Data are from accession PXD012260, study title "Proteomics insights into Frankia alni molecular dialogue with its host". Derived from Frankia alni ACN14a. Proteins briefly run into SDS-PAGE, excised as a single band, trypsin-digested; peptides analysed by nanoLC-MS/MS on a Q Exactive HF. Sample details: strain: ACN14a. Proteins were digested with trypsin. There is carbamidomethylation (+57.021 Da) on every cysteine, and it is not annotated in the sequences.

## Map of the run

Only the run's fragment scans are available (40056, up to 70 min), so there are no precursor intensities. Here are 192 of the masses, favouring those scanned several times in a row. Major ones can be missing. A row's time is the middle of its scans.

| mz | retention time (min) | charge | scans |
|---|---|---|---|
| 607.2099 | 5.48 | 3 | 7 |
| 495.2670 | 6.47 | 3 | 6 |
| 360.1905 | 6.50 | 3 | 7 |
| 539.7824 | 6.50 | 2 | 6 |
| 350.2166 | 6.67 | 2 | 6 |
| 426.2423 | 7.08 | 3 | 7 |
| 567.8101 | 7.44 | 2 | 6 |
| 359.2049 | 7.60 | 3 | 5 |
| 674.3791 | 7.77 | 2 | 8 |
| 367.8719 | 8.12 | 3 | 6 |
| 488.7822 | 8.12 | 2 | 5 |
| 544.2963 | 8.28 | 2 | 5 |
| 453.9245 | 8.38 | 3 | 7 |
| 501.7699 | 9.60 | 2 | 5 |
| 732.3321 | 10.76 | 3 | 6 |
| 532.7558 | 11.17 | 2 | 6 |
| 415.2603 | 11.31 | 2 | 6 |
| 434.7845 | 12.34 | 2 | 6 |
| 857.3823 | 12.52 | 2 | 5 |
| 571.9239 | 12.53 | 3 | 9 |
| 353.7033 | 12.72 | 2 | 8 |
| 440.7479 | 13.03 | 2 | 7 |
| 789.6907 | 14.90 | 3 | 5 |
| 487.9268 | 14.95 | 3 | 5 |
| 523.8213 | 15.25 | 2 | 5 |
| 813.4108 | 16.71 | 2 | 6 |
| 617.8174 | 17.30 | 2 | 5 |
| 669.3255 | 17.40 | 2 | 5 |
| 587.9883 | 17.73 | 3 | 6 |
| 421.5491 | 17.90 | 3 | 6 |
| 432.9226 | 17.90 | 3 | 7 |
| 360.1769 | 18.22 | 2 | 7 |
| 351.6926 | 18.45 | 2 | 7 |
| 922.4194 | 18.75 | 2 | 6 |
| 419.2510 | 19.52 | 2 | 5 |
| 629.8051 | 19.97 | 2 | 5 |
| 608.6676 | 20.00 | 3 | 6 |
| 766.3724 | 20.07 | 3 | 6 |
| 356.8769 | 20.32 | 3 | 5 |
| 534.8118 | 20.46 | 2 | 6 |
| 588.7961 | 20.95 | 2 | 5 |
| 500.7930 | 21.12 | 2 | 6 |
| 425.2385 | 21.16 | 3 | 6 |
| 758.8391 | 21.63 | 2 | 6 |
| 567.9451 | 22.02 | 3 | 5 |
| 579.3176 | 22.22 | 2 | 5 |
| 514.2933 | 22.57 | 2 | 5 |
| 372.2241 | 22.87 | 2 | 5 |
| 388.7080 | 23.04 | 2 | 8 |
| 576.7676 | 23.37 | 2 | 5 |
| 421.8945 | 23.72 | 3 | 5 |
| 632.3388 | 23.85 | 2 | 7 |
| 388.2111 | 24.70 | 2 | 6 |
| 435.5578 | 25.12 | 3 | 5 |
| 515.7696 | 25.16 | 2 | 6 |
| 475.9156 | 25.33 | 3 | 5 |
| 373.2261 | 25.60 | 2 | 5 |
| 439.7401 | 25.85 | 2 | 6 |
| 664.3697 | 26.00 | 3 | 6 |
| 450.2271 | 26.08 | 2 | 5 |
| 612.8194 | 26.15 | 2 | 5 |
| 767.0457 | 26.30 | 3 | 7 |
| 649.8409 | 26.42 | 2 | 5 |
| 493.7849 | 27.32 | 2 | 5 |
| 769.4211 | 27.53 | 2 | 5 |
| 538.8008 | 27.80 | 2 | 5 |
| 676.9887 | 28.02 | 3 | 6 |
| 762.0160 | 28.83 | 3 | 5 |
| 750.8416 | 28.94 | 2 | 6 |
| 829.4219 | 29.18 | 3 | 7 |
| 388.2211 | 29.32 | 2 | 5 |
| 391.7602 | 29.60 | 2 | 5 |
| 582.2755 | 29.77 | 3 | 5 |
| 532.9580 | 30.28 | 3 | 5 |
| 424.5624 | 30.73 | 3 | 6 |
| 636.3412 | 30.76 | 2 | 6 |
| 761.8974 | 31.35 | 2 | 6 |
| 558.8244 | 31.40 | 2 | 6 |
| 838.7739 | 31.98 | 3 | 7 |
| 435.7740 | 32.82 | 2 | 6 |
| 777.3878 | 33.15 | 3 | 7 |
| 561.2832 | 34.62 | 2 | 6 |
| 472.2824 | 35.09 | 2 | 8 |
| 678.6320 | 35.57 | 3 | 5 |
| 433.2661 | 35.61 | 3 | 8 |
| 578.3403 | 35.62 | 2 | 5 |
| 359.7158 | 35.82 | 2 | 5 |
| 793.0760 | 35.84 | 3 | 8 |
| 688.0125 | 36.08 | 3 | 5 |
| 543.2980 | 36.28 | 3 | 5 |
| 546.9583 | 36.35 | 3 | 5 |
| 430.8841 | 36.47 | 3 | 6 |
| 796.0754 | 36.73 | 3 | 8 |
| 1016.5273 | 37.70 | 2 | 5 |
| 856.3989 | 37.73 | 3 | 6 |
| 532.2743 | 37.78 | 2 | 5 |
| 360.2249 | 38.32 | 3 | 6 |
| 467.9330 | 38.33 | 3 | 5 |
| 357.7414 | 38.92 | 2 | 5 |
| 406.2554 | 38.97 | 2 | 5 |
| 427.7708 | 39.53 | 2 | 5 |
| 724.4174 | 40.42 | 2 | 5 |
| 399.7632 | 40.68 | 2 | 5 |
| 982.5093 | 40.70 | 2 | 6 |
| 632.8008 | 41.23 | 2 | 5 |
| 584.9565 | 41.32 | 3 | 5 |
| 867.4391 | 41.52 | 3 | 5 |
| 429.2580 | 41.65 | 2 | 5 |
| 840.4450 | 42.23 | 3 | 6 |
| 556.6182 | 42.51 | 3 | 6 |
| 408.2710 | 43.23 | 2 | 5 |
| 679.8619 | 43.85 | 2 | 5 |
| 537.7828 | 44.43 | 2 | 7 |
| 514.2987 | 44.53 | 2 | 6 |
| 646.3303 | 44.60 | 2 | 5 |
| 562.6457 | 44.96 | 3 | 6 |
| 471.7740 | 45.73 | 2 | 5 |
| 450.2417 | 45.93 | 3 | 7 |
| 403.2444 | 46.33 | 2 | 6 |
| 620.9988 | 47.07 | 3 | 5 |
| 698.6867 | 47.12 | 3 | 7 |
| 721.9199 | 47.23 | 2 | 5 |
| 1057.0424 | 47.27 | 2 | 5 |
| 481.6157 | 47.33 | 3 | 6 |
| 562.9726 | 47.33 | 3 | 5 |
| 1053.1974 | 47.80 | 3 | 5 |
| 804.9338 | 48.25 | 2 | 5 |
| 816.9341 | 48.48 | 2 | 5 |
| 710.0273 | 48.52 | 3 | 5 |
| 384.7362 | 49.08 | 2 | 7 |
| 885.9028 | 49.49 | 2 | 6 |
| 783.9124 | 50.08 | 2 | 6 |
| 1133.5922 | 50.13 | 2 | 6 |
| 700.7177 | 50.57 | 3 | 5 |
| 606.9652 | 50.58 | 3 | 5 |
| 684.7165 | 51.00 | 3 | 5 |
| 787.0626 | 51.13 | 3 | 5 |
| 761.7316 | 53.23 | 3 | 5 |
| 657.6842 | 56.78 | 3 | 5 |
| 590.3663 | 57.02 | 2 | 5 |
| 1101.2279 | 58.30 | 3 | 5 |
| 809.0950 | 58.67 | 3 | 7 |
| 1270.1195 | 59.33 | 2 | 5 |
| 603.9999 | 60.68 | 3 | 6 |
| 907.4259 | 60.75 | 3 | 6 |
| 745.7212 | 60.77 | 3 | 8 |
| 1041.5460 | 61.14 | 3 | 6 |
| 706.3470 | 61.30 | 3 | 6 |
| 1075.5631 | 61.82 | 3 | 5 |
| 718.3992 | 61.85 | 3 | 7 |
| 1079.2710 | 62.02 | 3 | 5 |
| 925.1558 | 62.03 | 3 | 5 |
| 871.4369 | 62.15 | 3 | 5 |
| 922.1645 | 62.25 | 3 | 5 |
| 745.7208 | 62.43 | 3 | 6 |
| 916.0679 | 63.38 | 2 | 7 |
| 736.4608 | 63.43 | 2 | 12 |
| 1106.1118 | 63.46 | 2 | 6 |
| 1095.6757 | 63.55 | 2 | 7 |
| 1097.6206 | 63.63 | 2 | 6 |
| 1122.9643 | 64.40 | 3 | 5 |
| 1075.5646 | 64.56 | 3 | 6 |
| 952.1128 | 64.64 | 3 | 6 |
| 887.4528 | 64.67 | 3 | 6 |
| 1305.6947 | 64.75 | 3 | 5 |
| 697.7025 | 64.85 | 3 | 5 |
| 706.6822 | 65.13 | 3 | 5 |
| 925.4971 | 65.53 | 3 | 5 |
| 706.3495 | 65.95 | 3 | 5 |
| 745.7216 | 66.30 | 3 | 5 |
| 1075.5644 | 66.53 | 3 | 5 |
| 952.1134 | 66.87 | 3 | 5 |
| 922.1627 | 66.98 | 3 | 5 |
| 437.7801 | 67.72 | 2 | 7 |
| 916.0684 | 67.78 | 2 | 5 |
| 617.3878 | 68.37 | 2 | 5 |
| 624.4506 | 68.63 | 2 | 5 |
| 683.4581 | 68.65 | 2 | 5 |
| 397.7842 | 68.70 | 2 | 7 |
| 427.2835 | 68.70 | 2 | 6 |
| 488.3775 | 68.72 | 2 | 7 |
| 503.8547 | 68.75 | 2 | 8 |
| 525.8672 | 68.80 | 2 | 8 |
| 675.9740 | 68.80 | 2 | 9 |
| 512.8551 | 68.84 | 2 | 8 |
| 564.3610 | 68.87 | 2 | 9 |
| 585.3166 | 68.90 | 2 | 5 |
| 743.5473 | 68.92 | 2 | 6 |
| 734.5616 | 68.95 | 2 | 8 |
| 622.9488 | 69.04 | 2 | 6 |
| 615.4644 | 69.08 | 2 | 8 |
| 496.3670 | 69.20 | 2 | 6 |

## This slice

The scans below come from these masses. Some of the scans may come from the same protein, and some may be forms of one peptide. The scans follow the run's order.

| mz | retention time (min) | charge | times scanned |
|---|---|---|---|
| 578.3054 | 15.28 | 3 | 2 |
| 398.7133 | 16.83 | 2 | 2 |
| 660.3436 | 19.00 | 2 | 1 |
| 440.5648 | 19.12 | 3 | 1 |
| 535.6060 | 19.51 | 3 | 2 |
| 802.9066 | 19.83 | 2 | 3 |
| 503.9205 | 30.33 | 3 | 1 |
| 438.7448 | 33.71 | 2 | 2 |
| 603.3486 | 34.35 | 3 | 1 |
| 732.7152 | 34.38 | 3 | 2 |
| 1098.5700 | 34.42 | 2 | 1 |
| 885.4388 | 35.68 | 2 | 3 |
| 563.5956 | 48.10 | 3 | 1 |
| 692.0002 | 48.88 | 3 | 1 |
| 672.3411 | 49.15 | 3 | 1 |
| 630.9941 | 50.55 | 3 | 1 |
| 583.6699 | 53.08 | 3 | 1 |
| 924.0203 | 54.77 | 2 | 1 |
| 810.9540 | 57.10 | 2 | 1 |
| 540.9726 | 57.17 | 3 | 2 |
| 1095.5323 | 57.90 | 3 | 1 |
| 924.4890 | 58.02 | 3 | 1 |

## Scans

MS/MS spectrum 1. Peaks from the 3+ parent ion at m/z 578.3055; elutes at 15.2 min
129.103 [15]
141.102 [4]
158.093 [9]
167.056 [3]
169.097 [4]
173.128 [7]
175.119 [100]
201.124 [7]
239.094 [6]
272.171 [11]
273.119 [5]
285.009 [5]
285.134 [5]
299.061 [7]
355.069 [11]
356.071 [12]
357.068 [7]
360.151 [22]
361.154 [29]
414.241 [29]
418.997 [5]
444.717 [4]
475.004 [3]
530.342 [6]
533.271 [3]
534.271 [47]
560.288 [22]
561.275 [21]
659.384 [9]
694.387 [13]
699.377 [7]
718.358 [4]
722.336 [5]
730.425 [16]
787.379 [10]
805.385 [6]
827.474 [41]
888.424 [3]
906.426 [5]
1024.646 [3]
Suggested sequence: KVCSVSGSTPAENIRK, very likely, 90%
Fragment ions: y1-H2O (129.103), y7++ (414.241), b9-H2O++ (444.717), y4 (530.342), y5 (659.384), b7 (718.358), y6 (730.425), b8-H2O (787.379), b8 (805.385), y7 (827.474), b9-H2O (888.424), b9 (906.426)

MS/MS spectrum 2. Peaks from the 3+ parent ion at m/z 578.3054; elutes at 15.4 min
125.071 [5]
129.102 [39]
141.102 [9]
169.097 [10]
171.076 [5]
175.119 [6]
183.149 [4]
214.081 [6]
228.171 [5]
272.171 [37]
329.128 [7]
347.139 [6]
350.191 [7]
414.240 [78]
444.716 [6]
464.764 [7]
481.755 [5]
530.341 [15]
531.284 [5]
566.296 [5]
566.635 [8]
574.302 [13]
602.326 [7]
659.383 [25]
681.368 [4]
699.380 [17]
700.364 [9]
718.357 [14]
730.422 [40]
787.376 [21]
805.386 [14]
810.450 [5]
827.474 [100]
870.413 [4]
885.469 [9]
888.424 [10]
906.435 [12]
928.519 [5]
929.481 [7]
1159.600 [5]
Same precursor as scan 1 and at about the same time. Shared peaks include scan 1's b7, b8, b9, y4, y5, y6, y7 and y7++.
Suggested sequence: KVCSVSGSTPAENIRK, near certain, 99%
Fragment ions: y1-H2O (129.102), internal-PA-CO (141.102), internal-PA (169.097), b2 (228.171), internal-VCS-H2O (329.128), internal-VCS (347.139), y7++ (414.240), b9-H2O++ (444.716), y8++ (464.764), y4 (530.341), b5 (574.302), y5 (659.383), internal-PAENIR (681.368), b7 (718.357), y6 (730.422), b8-H2O (787.376), b8 (805.386), y7-NH3 (810.450), y7 (827.474), b9-H2O (888.424), b9 (906.435), y8 (928.519), y11 (1159.600)

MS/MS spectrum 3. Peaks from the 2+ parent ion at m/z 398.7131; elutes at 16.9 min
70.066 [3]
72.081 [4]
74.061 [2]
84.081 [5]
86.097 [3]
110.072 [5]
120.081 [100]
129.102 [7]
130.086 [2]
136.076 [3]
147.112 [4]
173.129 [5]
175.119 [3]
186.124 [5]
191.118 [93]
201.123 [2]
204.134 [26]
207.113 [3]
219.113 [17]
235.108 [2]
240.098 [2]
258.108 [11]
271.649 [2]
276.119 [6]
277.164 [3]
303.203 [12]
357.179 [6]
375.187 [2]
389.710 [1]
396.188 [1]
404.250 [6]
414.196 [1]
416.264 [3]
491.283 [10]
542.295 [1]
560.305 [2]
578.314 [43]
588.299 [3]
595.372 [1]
Suggested sequence: AFSSTVGK, near certain, 99%
Fragment ions: imm(V) (72.081), imm(T) (74.061), imm(K-NH3) (84.081), imm(F) (120.081), y1-H2O (129.102), y1-NH3 (130.086), y1 (147.112), internal-TV-CO (173.129), y2-H2O (186.124), a2 (191.118), internal-TV (201.123), y2 (204.134), internal-FS-CO (207.113), b2 (219.113), internal-FS (235.108), internal-SST-H2O (258.108), internal-SST (276.119), y3 (303.203), internal-SSTV (375.187), precursor-H2O++ (389.710), y4 (404.250), y5 (491.283), y6-H2O (560.305), y6 (578.314)

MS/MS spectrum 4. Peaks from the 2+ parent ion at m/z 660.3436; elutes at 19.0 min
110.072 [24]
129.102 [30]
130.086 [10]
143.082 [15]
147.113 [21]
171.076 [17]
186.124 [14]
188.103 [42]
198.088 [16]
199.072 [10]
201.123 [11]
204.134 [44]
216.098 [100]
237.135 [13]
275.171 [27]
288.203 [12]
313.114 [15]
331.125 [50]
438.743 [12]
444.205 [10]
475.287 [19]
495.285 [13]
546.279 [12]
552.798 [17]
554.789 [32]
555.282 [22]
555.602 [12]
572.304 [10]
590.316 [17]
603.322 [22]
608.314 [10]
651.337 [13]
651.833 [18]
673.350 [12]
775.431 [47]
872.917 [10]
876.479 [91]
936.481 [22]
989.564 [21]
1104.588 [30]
Suggested sequence: NTDITGKDSLAGK, near certain, 99%
Fragment ions: y1-H2O (129.102), y1-NH3 (130.086), y1 (147.113), y2-H2O (186.124), a2 (188.103), b2-H2O (198.088), b2-NH3 (199.072), internal-SL (201.123), y2 (204.134), b2 (216.098), y3 (275.171), b3-H2O (313.114), b3 (331.125), y9++ (438.743), b4 (444.205), y5 (475.287), y10++ (495.285), y11++ (552.798), y6-H2O (572.304), y6 (590.316), y12++ (603.322), precursor-H2O++ (651.337), precursor-NH3++ (651.833), y8 (775.431), y9 (876.479), y10 (989.564), y11 (1104.588)

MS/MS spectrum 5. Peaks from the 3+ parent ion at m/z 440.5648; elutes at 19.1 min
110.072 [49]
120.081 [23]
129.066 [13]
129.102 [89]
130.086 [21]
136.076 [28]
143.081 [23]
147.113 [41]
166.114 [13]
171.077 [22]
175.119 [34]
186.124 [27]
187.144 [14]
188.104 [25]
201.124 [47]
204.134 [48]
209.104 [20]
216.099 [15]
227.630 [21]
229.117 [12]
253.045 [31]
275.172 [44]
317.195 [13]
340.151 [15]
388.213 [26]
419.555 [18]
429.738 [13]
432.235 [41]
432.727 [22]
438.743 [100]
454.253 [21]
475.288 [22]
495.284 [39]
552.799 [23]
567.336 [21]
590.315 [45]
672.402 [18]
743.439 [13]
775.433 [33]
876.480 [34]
Same neutral mass as scan 4, in a different charge state and at about the same time. The peaks in common include scan 4's y3, y5, y6, y8, y9, y9++, y10++ and y11++.
Suggested sequence: NTDITGKDSLAGK, near certain, 99%
Fragment ions: internal-AG (129.066), y1-H2O (129.102), y1-NH3 (130.086), y1 (147.113), y2-H2O (186.124), a2 (188.104), internal-SL (201.124), y2 (204.134), b2 (216.099), internal-DI (229.117), y3 (275.172), y9-H2O++ (429.738), y9++ (438.743), y5 (475.288), y10++ (495.284), y11++ (552.799), y6 (590.315), y8 (775.433), y9 (876.480)

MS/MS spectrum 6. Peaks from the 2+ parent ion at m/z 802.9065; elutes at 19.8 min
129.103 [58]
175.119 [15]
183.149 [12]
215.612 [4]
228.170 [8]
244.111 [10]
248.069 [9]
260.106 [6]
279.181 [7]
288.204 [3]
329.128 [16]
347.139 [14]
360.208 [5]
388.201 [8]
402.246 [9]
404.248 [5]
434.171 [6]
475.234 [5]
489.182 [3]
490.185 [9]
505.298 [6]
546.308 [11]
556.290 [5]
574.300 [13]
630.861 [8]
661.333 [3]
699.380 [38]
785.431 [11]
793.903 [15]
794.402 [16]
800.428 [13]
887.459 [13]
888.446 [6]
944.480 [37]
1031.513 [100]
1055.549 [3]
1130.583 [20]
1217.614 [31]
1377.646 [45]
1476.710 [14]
Relative to scan 2, this peptide measures about 128.10 Da lighter. Shared peaks include that scan's b2 and b5. Moved by the same mass: that scan's y4 to 402.246 (y3 here), y7 to 699.380 (y6 here), y8 to 800.428 (y7 here), y11 to 1031.513 (y10 here).
Suggested sequence: KVCSVSGSTPAENIR, near certain, 99%
Fragment ions: y1 (175.119), b2 (228.170), internal-CS (248.069), internal-VC (260.106), y2 (288.204), internal-VCS-H2O (329.128), internal-VCS (347.139), a3 (360.208), b3 (388.201), y3 (402.246), internal-CSVS (434.171), b4 (475.234), a5 (546.308), b5-H2O (556.290), b5 (574.300), b6 (661.333), y6 (699.380), precursor-H2O++ (793.903), precursor-NH3++ (794.402), y7 (800.428), y8 (887.459), y9 (944.480), y10 (1031.513), y11 (1130.583), y12 (1217.614), y13 (1377.646), y14 (1476.710)

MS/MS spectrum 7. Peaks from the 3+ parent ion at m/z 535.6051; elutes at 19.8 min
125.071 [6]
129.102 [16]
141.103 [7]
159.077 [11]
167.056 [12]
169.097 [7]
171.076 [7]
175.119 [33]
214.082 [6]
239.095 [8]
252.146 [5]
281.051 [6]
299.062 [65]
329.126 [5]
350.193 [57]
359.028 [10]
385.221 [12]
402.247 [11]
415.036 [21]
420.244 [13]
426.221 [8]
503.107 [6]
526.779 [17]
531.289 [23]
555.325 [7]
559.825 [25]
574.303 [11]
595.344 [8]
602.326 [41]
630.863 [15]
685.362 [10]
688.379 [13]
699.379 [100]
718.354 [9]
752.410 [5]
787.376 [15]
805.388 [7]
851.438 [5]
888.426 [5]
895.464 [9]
Same neutral mass as scan 6, at another charge and at about the same time. The peaks in common include scan 6's b5, y1, y3 and y6.
Suggested sequence: KVCSVSGSTPAENIR, near certain, 99%
Fragment ions: internal-PA-CO (141.103), internal-PA (169.097), y1 (175.119), y6++ (350.193), y3-NH3 (385.221), y3 (402.247), y4 (531.289), b5 (574.303), y5 (602.326), y6 (699.379), b7 (718.354), b8-H2O (787.376), b8 (805.388), b9-H2O (888.426)

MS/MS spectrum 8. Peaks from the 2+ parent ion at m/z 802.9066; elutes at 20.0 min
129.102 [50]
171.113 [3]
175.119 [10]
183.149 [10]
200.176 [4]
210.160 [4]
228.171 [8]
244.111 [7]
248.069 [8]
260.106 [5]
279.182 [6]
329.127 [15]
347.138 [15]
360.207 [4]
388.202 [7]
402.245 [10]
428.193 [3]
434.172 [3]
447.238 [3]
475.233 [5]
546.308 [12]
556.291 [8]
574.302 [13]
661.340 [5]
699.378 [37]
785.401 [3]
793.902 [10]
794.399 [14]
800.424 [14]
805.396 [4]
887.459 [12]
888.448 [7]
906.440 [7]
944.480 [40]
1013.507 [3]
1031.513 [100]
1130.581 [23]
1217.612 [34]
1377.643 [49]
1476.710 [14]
Same precursor as scan 6 and at about the same time. The peaks in common include scan 6's y7, y8, y9, y10, y11, y12, y13 and y14.
Suggested sequence: KVCSVSGSTPAENIR, near certain, 99%
Fragment ions: y1 (175.119), a2 (200.176), b2-H2O (210.160), b2 (228.171), internal-CS (248.069), internal-VC (260.106), internal-VCS-H2O (329.127), internal-VCS (347.138), a3 (360.207), b3 (388.202), y3 (402.245), internal-CSVS (434.172), a4 (447.238), b4 (475.233), a5 (546.308), b5-H2O (556.291), b5 (574.302), b6 (661.340), y6 (699.378), precursor-H2O++ (793.902), precursor-NH3++ (794.399), y7 (800.424), y8 (887.459), b9 (906.440), y9 (944.480), y10-H2O (1013.507), y10 (1031.513), y11 (1130.581), y12 (1217.612), y13 (1377.643), y14 (1476.710)

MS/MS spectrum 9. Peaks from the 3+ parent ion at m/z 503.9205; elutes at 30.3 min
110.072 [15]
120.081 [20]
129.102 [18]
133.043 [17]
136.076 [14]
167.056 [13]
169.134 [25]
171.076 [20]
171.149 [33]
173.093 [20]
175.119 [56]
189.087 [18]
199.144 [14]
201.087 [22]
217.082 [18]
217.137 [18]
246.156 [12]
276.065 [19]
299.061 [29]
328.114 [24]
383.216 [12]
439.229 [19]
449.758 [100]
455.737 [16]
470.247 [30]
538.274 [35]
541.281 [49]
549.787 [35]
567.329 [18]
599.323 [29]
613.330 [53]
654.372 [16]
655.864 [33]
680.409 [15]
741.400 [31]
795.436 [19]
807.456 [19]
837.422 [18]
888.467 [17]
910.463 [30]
Suggested sequence: IMNGSAVDALPEHR, toss-up, 60%
Fragment ions: imm(H) (110.072), y1 (175.119), a2 (217.137), y4 (538.274), y7 (837.422)
Probable second peptide in the scan: TDCDEFSLASHAR (3+, m/z 503.55): b2 (217.082), y2 (246.156), y3 (383.216), y4 (470.247), y5 (541.281), y6 (654.372), y7 (741.400), y8 (888.467)

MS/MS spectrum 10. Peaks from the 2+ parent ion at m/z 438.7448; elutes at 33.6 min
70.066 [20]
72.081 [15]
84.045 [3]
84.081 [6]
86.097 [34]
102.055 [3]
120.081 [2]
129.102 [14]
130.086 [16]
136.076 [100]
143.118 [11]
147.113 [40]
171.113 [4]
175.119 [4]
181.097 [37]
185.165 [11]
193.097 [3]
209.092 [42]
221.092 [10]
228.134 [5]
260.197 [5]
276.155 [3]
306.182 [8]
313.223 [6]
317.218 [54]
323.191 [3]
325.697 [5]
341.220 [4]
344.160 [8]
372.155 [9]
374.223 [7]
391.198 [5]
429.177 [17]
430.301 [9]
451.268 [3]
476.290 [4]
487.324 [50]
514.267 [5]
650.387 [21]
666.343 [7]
Suggested sequence: EPYGIGIK, near certain, 99%
Fragment ions: imm(P) (70.066), imm(E-H2O) (84.045), imm(K-NH3) (84.081), imm(L/I) (86.097), a1 (102.055), y1-H2O (129.102), y1-NH3 (130.086), imm(Y) (136.076), internal-GI-CO (143.118), y1 (147.113), internal-GI (171.113), internal-YG-CO (193.097), b2-H2O (209.092), internal-YG (221.092), internal-GIG (228.134), y2 (260.197), y3 (317.218), y6++ (325.697), internal-GIGI (341.220), b3-H2O (372.155), y7++ (374.223), internal-YGIG (391.198), b4-H2O (429.177), y4 (430.301), y5 (487.324), y6 (650.387)

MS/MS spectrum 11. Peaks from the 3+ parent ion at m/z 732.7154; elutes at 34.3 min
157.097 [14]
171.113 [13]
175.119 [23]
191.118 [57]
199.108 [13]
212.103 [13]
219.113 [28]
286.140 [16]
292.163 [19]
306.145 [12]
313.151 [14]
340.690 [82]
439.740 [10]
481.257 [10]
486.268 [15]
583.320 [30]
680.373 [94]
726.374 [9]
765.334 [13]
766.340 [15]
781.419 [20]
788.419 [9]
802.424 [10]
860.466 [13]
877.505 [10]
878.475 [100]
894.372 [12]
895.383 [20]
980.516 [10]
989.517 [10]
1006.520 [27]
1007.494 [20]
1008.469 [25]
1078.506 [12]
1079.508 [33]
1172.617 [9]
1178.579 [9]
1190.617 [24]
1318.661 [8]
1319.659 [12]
Suggested sequence: AFSSTVGKVEPNTPTPPPVDR, near certain, 99%
Fragment ions: internal-VG (157.097), internal-TP-CO (171.113), y1 (175.119), a2 (191.118), internal-TP (199.108), internal-PN (212.103), b2 (219.113), y5++ (292.163), b3 (306.145), internal-PNT (313.151), y6++ (340.690), y8++ (439.740), y9-H2O++ (481.257), y4 (486.268), y5 (583.320), y6 (680.373), y7 (781.419), y15++ (802.424), y8 (878.475), y19-H2O++ (980.516), y19++ (989.517), b10 (1006.520), y11-H2O (1172.617), y11 (1190.617), b13 (1318.661), y12 (1319.659)

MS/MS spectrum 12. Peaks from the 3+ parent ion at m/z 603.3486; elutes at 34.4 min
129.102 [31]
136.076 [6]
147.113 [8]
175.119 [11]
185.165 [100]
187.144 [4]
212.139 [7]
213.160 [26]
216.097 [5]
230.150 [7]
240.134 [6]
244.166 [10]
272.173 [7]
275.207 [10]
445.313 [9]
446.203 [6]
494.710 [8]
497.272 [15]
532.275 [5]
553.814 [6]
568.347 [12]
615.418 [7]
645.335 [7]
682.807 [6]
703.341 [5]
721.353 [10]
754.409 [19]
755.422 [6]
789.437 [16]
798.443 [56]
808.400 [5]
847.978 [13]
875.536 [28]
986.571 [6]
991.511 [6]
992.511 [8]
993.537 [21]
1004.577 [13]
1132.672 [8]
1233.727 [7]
Suggested sequence: LVGGTFTKEPYGIGIKK, near certain, 99%
Fragment ions: y1-H2O (129.102), imm(Y) (136.076), y1 (147.113), a2 (185.165), internal-TK-H2O (212.139), b2 (213.160), internal-GGT (216.097), internal-TK (230.150), y2 (275.207), y4 (445.313), y6 (615.418), y15-H2O++ (789.437), y15++ (798.443), y16++ (847.978), y8 (875.536), y9-H2O (986.571), y9 (1004.577), y10 (1132.672), y11 (1233.727)

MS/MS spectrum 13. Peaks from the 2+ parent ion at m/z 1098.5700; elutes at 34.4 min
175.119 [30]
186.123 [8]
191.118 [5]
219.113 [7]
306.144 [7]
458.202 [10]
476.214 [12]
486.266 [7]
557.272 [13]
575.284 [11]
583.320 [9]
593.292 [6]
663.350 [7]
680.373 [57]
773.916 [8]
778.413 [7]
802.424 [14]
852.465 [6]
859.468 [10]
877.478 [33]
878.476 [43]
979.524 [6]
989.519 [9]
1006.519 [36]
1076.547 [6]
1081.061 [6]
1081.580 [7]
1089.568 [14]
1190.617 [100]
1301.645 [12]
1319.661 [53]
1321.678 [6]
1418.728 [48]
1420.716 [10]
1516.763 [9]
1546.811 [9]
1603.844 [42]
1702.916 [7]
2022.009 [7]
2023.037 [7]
Same neutral mass as scan 11, at another charge and at about the same time. The peaks in common include scan 11's y4, y5, y6, y8, y11, y12, y15++ and y19++.
Suggested sequence: AFSSTVGKVEPNTPTPPPVDR, near certain, 99%
Fragment ions: y1 (175.119), internal-GK (186.123), a2 (191.118), b2 (219.113), b3 (306.144), b5-H2O (476.214), y4 (486.266), b6-H2O (575.284), y5 (583.320), b6 (593.292), y6-NH3 (663.350), y6 (680.373), y14++ (773.916), b8 (778.413), y15++ (802.424), b9-H2O (859.468), b9 (877.478), y8 (878.476), y9 (979.524), y19++ (989.519), b10 (1006.519), y10-NH3 (1076.547), precursor-H2O++ (1089.568), y11 (1190.617), b13-NH3 (1301.645), y12 (1319.661), y13 (1418.728), b15 (1516.763), y14 (1546.811), y15 (1603.844), y16 (1702.916), b20 (2022.009)

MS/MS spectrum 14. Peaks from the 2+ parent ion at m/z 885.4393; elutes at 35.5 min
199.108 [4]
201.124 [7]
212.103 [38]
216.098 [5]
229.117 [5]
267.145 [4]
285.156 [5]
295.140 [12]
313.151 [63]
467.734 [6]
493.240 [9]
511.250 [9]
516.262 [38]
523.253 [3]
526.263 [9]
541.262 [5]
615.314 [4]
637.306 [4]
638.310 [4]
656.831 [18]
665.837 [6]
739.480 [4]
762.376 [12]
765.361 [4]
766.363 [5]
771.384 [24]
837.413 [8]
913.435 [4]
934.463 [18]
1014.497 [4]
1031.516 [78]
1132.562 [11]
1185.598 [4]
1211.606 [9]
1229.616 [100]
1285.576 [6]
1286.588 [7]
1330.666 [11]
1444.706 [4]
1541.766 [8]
Suggested sequence: VEPNTPTPPPVDRYTS, near certain, 99%
Fragment ions: internal-TP (199.108), a2 (201.124), internal-PN (212.103), internal-NT (216.098), b2 (229.117), internal-PNT-H2O (295.140), internal-PNT (313.151), y8++ (467.734), internal-PNTPT (511.250), y9++ (516.262), b5-H2O (523.253), y4 (526.263), b5 (541.262), y11++ (615.314), b6 (638.310), y12-H2O++ (656.831), y12++ (665.837), y14-H2O++ (762.376), y14++ (771.384), y7 (837.413), y8 (934.463), y9-NH3 (1014.497), y9 (1031.516), y10 (1132.562), y11-H2O (1211.606), y11 (1229.616), y12 (1330.666), y13 (1444.706), y14 (1541.766)

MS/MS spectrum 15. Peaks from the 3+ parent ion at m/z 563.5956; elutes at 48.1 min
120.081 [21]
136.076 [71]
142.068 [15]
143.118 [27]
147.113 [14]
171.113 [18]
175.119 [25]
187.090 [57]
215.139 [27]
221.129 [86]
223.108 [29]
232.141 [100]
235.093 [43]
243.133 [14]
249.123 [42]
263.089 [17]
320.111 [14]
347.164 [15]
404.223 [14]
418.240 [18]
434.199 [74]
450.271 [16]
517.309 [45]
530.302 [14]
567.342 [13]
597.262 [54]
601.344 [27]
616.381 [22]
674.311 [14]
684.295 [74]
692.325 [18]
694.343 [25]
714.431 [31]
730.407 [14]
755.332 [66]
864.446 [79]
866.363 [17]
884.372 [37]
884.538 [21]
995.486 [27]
Suggested sequence: TFINDTLEASYSDGR, near certain, 99%
Fragment ions: imm(F) (120.081), imm(Y) (136.076), y1 (175.119), internal-TL (215.139), a2 (221.129), y2 (232.141), internal-LE (243.133), b2 (249.123), y3 (347.164), y4 (434.199), y5 (597.262), b6-H2O (674.311), y6 (684.295), b6 (692.325), y7 (755.332), y8-H2O (866.363), y8 (884.372)

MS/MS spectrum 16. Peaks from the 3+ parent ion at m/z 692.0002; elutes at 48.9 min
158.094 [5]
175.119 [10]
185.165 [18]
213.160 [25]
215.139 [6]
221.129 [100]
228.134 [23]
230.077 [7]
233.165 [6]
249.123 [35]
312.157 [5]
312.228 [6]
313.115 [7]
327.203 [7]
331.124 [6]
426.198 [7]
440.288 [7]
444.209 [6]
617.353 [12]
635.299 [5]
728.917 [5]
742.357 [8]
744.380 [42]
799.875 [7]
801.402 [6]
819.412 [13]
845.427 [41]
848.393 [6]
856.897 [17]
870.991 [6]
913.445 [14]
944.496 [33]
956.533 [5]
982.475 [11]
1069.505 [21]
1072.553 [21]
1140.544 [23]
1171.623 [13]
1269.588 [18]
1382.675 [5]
Relative to scan 15, the neutral mass is about 385.21 Da heavier. Shared peaks include that scan's b2. Moved by the same mass: that scan's y2 to 617.353 (y5 here), y4 to 819.412 (y7 here), y5 to 982.475 (y8 here), y6 to 1069.505 (y9 here), y7 to 1140.544 (y10 here).
Suggested sequence: TFINDTLEASYSDGRWAK, near certain, 99%
Fragment ions: internal-TL (215.139), a2 (221.129), internal-IN (228.134), internal-ND (230.077), b2 (249.123), internal-NDT-H2O (313.115), internal-NDT (331.124), internal-INDT (444.209), y5 (617.353), y11++ (635.299), y13++ (742.357), y14++ (799.875), y7-H2O (801.402), y7 (819.412), y15-NH3++ (848.393), y15++ (856.897), y16++ (913.445), y8 (982.475), y9 (1069.505), y10 (1140.544), y11 (1269.588), y12 (1382.675)
Probable second peptide in the scan: LVVQVTPAGWSAR (2+, m/z 692.39): y1 (175.119), b2 (213.160), b3 (312.228), b4 (440.288), y7 (744.380), y8 (845.427), y9 (944.496), y10 (1072.553), y11 (1171.623)

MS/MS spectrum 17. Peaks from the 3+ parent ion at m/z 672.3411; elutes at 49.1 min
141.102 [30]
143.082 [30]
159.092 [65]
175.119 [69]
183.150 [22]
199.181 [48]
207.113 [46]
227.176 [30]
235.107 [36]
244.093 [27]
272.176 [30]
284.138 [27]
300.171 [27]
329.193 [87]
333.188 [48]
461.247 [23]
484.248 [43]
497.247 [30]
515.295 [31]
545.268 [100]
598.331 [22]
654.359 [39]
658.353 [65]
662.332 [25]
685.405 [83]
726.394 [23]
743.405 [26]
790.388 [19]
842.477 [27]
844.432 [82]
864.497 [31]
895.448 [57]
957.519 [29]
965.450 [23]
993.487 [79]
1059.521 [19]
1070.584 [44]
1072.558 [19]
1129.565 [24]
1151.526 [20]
Suggested sequence: VEAAGHPTAMWPLAVPPDR, very likely, 90%
Fragment ions: imm(W) (159.092), y1 (175.119), y4 (484.248), y6 (654.359), b7 (662.332), y8 (864.497), b10 (965.450), b11 (1151.526)

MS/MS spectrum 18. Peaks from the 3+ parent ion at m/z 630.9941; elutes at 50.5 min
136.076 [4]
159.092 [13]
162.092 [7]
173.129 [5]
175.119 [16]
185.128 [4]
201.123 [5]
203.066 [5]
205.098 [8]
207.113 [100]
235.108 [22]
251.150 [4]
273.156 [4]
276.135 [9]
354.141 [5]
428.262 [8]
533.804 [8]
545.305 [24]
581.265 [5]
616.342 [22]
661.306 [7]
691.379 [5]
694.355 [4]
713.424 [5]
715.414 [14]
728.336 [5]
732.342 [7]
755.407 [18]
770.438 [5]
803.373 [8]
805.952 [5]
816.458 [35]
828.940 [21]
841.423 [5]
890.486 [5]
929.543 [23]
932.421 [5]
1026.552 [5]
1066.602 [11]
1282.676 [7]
Suggested sequence: SFFGAVSEHLTVAPSSVR, near certain, 99%
Fragment ions: internal-TV-CO (173.129), y1 (175.119), internal-TV (201.123), internal-FG (205.098), a2 (207.113), b2 (235.108), internal-HL (251.150), y5++ (273.156), internal-FGA (276.135), internal-SEH (354.141), y10++ (533.804), y5 (545.305), y6 (616.342), y13++ (691.379), y7 (715.414), y15++ (755.407), y8 (816.458), y16++ (828.940), y9 (929.543), y10 (1066.602), y12 (1282.676)

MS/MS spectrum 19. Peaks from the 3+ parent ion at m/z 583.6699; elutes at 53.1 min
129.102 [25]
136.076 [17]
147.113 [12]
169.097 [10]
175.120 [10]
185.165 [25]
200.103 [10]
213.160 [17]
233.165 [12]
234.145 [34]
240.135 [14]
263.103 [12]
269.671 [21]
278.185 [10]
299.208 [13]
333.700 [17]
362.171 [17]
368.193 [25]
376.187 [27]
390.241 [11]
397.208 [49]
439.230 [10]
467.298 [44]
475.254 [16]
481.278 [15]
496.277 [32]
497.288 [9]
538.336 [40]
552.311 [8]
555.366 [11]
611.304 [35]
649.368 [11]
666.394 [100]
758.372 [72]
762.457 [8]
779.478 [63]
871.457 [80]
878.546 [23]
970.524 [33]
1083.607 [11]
Suggested sequence: KVAPAAQLVLFDVYSK, near certain, 99%
Fragment ions: y1-H2O (129.102), imm(Y) (136.076), y1 (147.113), internal-AP (169.097), internal-LV-CO (185.165), internal-AQ (200.103), internal-LV (213.160), y2 (234.145), internal-APA (240.135), internal-FD (263.103), b6++ (269.671), b3 (299.208), b7++ (333.700), internal-FDV (362.171), internal-PAAQ (368.193), internal-LFD (376.187), b8++ (390.241), y3 (397.208), b5 (467.298), internal-VLFD (475.254), internal-PAAQL (481.278), y4 (496.277), b6 (538.336), y5 (611.304), b7-NH3 (649.368), b7 (666.394), y6 (758.372), b8-NH3 (762.457), b8 (779.478), y7 (871.457), b9 (878.546), y8 (970.524), y9 (1083.607)

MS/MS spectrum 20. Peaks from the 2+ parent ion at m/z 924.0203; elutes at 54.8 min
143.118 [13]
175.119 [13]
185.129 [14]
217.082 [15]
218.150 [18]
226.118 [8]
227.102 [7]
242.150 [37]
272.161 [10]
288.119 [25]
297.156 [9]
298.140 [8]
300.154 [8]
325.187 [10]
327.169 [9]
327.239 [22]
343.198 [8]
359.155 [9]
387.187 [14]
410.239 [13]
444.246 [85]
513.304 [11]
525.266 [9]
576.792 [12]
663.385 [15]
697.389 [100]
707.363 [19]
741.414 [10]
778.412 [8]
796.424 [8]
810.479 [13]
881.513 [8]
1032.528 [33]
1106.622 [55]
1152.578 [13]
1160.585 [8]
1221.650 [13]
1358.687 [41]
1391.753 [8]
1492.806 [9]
Suggested sequence: LAGITGLDPQALPGVPEAK, near certain, 99%
Fragment ions: b2 (185.129), y2 (218.150), internal-PQ (226.118), internal-PE (227.102), b3 (242.150), internal-GIT (272.161), internal-PQA (297.156), internal-PEA (298.140), internal-AGIT (343.198), internal-TGLD (387.187), internal-PQAL (410.239), y4 (444.246), b6 (513.304), y7 (697.389), b8 (741.414), y8 (810.479), y9 (881.513), y11 (1106.622), y12 (1221.650), y14 (1391.753), y15 (1492.806)

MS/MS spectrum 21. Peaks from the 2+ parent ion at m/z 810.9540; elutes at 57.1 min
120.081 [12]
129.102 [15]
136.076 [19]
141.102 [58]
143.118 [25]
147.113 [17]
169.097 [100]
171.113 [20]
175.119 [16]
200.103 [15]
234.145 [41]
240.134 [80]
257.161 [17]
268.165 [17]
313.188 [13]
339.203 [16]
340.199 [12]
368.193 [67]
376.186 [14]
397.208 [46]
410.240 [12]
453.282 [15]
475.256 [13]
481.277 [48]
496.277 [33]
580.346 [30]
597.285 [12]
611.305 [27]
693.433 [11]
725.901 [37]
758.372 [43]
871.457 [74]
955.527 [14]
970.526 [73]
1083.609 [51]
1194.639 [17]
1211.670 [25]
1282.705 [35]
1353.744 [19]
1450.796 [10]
Relative to scan 19, this peptide measures about 128.09 Da lighter. Recurring here: scan 19's y2, y3, y4, y5, y6, y7, y8 and y9. Shifted by that mass: that scan's b3 to 171.113 (b2 here), b5 to 339.203 (b4 here), b6 to 410.240 (b5 here).
Suggested sequence: VAPAAQLVLFDVYSK, near certain, 99%
Fragment ions: imm(F) (120.081), y1-H2O (129.102), imm(Y) (136.076), internal-AP-CO (141.102), a2 (143.118), y1 (147.113), internal-AP (169.097), b2 (171.113), internal-AQ (200.103), y2 (234.145), internal-APA (240.134), b3 (268.165), internal-AQL (313.188), b4 (339.203), internal-PAAQ (368.193), internal-LFD (376.186), y3 (397.208), b5 (410.240), internal-VLFD (475.256), internal-PAAQL (481.277), y4 (496.277), internal-PAAQLV (580.346), y5 (611.305), y13++ (725.901), y6 (758.372), y7 (871.457), y8 (970.526), y9 (1083.609), y10-NH3 (1194.639), y10 (1211.670), y11 (1282.705), y12 (1353.744), y13 (1450.796)

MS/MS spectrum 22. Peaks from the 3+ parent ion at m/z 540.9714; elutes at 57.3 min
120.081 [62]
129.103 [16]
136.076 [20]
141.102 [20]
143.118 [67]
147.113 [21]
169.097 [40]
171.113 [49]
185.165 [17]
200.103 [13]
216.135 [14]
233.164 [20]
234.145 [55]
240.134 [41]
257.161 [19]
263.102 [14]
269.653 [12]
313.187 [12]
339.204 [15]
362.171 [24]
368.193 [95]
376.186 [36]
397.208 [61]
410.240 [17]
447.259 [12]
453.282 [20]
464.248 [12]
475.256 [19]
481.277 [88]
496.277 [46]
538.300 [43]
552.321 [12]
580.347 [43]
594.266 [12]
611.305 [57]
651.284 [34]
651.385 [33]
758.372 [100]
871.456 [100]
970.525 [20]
Same neutral mass as scan 21, at another charge and at about the same time. Shared peaks include that scan's y1, y2, y3, y4, y5, y6, y7 and y8.
Suggested sequence: VAPAAQLVLFDVYSK, near certain, 99%
Fragment ions: imm(F) (120.081), y1-H2O (129.103), imm(Y) (136.076), internal-AP-CO (141.102), a2 (143.118), y1 (147.113), internal-AP (169.097), b2 (171.113), internal-AQ (200.103), y2-H2O (216.135), y2 (234.145), internal-APA (240.134), internal-FD (263.102), internal-AQL (313.187), b4 (339.204), internal-FDV (362.171), internal-PAAQ (368.193), internal-LFD (376.186), y3 (397.208), b5 (410.240), internal-VLFD (475.256), internal-PAAQL (481.277), y4 (496.277), b6 (538.300), internal-PAAQLV (580.347), y5 (611.305), b7 (651.385), y6 (758.372), y7 (871.456), y8 (970.525)

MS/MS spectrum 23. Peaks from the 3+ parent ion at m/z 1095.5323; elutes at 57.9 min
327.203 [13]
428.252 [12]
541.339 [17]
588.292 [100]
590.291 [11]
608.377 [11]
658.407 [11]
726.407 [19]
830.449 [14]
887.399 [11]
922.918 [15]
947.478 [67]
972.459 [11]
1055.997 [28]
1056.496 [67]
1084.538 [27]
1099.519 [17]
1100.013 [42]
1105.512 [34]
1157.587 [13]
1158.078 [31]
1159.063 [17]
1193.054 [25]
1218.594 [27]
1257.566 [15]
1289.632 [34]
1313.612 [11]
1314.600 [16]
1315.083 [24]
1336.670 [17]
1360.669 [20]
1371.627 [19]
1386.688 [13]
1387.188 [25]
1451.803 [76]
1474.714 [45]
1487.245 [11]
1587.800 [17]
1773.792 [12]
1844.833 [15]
Suggested sequence: no peptide assigned

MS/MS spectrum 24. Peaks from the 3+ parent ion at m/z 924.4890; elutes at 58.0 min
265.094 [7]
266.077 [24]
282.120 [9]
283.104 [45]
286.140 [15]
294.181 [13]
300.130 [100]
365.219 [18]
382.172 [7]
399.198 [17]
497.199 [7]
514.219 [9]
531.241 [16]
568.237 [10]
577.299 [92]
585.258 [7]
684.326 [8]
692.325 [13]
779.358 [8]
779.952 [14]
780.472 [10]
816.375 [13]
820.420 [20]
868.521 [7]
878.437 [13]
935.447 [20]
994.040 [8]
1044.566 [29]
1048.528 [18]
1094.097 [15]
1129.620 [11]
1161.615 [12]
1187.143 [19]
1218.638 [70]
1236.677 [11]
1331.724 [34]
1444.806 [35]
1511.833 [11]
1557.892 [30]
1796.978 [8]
Suggested sequence: NGQVDAVTTDNVILLGLIDKDPDAFK, near certain, 99%
Fragment ions: b3-H2O (282.120), b3-NH3 (283.104), internal-VDA (286.140), y2 (294.181), b3 (300.130), y3 (365.219), b4-NH3 (382.172), b4 (399.198), b5-NH3 (497.199), b6-NH3 (568.237), y5 (577.299), b6 (585.258), b7 (684.326), y6 (692.325), y7 (820.420), y8 (935.447), y18++ (994.040), y19++ (1044.566), y9 (1048.528), y20++ (1094.097), y21++ (1129.620), y10 (1161.615), y11 (1218.638), y23++ (1236.677), y12 (1331.724), y13 (1444.806), y14 (1557.892)

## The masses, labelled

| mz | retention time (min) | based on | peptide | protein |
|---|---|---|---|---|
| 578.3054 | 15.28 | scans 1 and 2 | KVCSVSGSTPAENIRK | Glutamate binding protein of ABC transporter system (Q0RDX0) |
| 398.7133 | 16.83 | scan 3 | AFSSTVGK | Glutamate binding protein of ABC transporter system (Q0RDX0) |
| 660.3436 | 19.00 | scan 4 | NTDITGKDSLAGK | Glutamate binding protein of ABC transporter system (Q0RDX0) |
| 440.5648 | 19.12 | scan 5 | NTDITGKDSLAGK | Glutamate binding protein of ABC transporter system (Q0RDX0) |
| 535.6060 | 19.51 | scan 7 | KVCSVSGSTPAENIR | Glutamate binding protein of ABC transporter system (Q0RDX0) |
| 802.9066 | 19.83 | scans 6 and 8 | KVCSVSGSTPAENIR | Glutamate binding protein of ABC transporter system (Q0RDX0) |
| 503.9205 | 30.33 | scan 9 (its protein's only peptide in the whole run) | IMNGSAVDALPEHR (uncertain) | Zinc metalloprotease (Q0RLU4), if the peptide is right (rests on one peptide) |
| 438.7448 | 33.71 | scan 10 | EPYGIGIK | Glutamate binding protein of ABC transporter system (Q0RDX0) |
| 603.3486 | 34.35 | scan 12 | LVGGTFTKEPYGIGIKK | Glutamate binding protein of ABC transporter system (Q0RDX0) |
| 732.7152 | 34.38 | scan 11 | AFSSTVGKVEPNTPTPPPVDR | Glutamate binding protein of ABC transporter system (Q0RDX0) |
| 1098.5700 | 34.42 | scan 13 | AFSSTVGKVEPNTPTPPPVDR | Glutamate binding protein of ABC transporter system (Q0RDX0) |
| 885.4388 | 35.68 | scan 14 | VEPNTPTPPPVDRYTS | Glutamate binding protein of ABC transporter system (Q0RDX0) |
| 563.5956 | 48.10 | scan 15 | TFINDTLEASYSDGR | Glutamate binding protein of ABC transporter system (Q0RDX0) |
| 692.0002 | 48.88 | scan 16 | TFINDTLEASYSDGRWAK | Glutamate binding protein of ABC transporter system (Q0RDX0) |
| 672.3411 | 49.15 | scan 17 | VEAAGHPTAMWPLAVPPDR | Phosphotransacetylase (Q0RCX0) |
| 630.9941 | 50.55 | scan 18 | SFFGAVSEHLTVAPSSVR | Phosphotransacetylase (Q0RCX0) |
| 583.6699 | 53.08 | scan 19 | KVAPAAQLVLFDVYSK | Glutamate binding protein of ABC transporter system (Q0RDX0) |
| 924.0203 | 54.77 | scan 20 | LAGITGLDPQALPGVPEAK | Phosphotransacetylase (Q0RCX0) |
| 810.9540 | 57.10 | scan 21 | VAPAAQLVLFDVYSK | Glutamate binding protein of ABC transporter system (Q0RDX0) |
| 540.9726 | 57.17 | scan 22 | VAPAAQLVLFDVYSK | Glutamate binding protein of ABC transporter system (Q0RDX0) |
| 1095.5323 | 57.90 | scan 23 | unknown | - |
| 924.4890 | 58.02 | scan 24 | NGQVDAVTTDNVILLGLIDKDPDAFK | Glutamate binding protein of ABC transporter system (Q0RDX0) |

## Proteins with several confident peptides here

- Scans 1, 2, 3, 4, 5, 6, 7, 8, 10, 11, 12, 13, 14, 15, 16, 19, 21, 22 and 24: 13 peptides of Glutamate binding protein of ABC transporter system (FRAAL5714, Q0RDX0). These scans cover residues 190-233, 240-282 and 289-330 of its 330 residues.
- Scans 17, 18 and 20: 3 peptides of Phosphotransacetylase (FRAAL6080, Q0RCX0). These scans cover residues 85-122 and 166-183 of its 183 residues.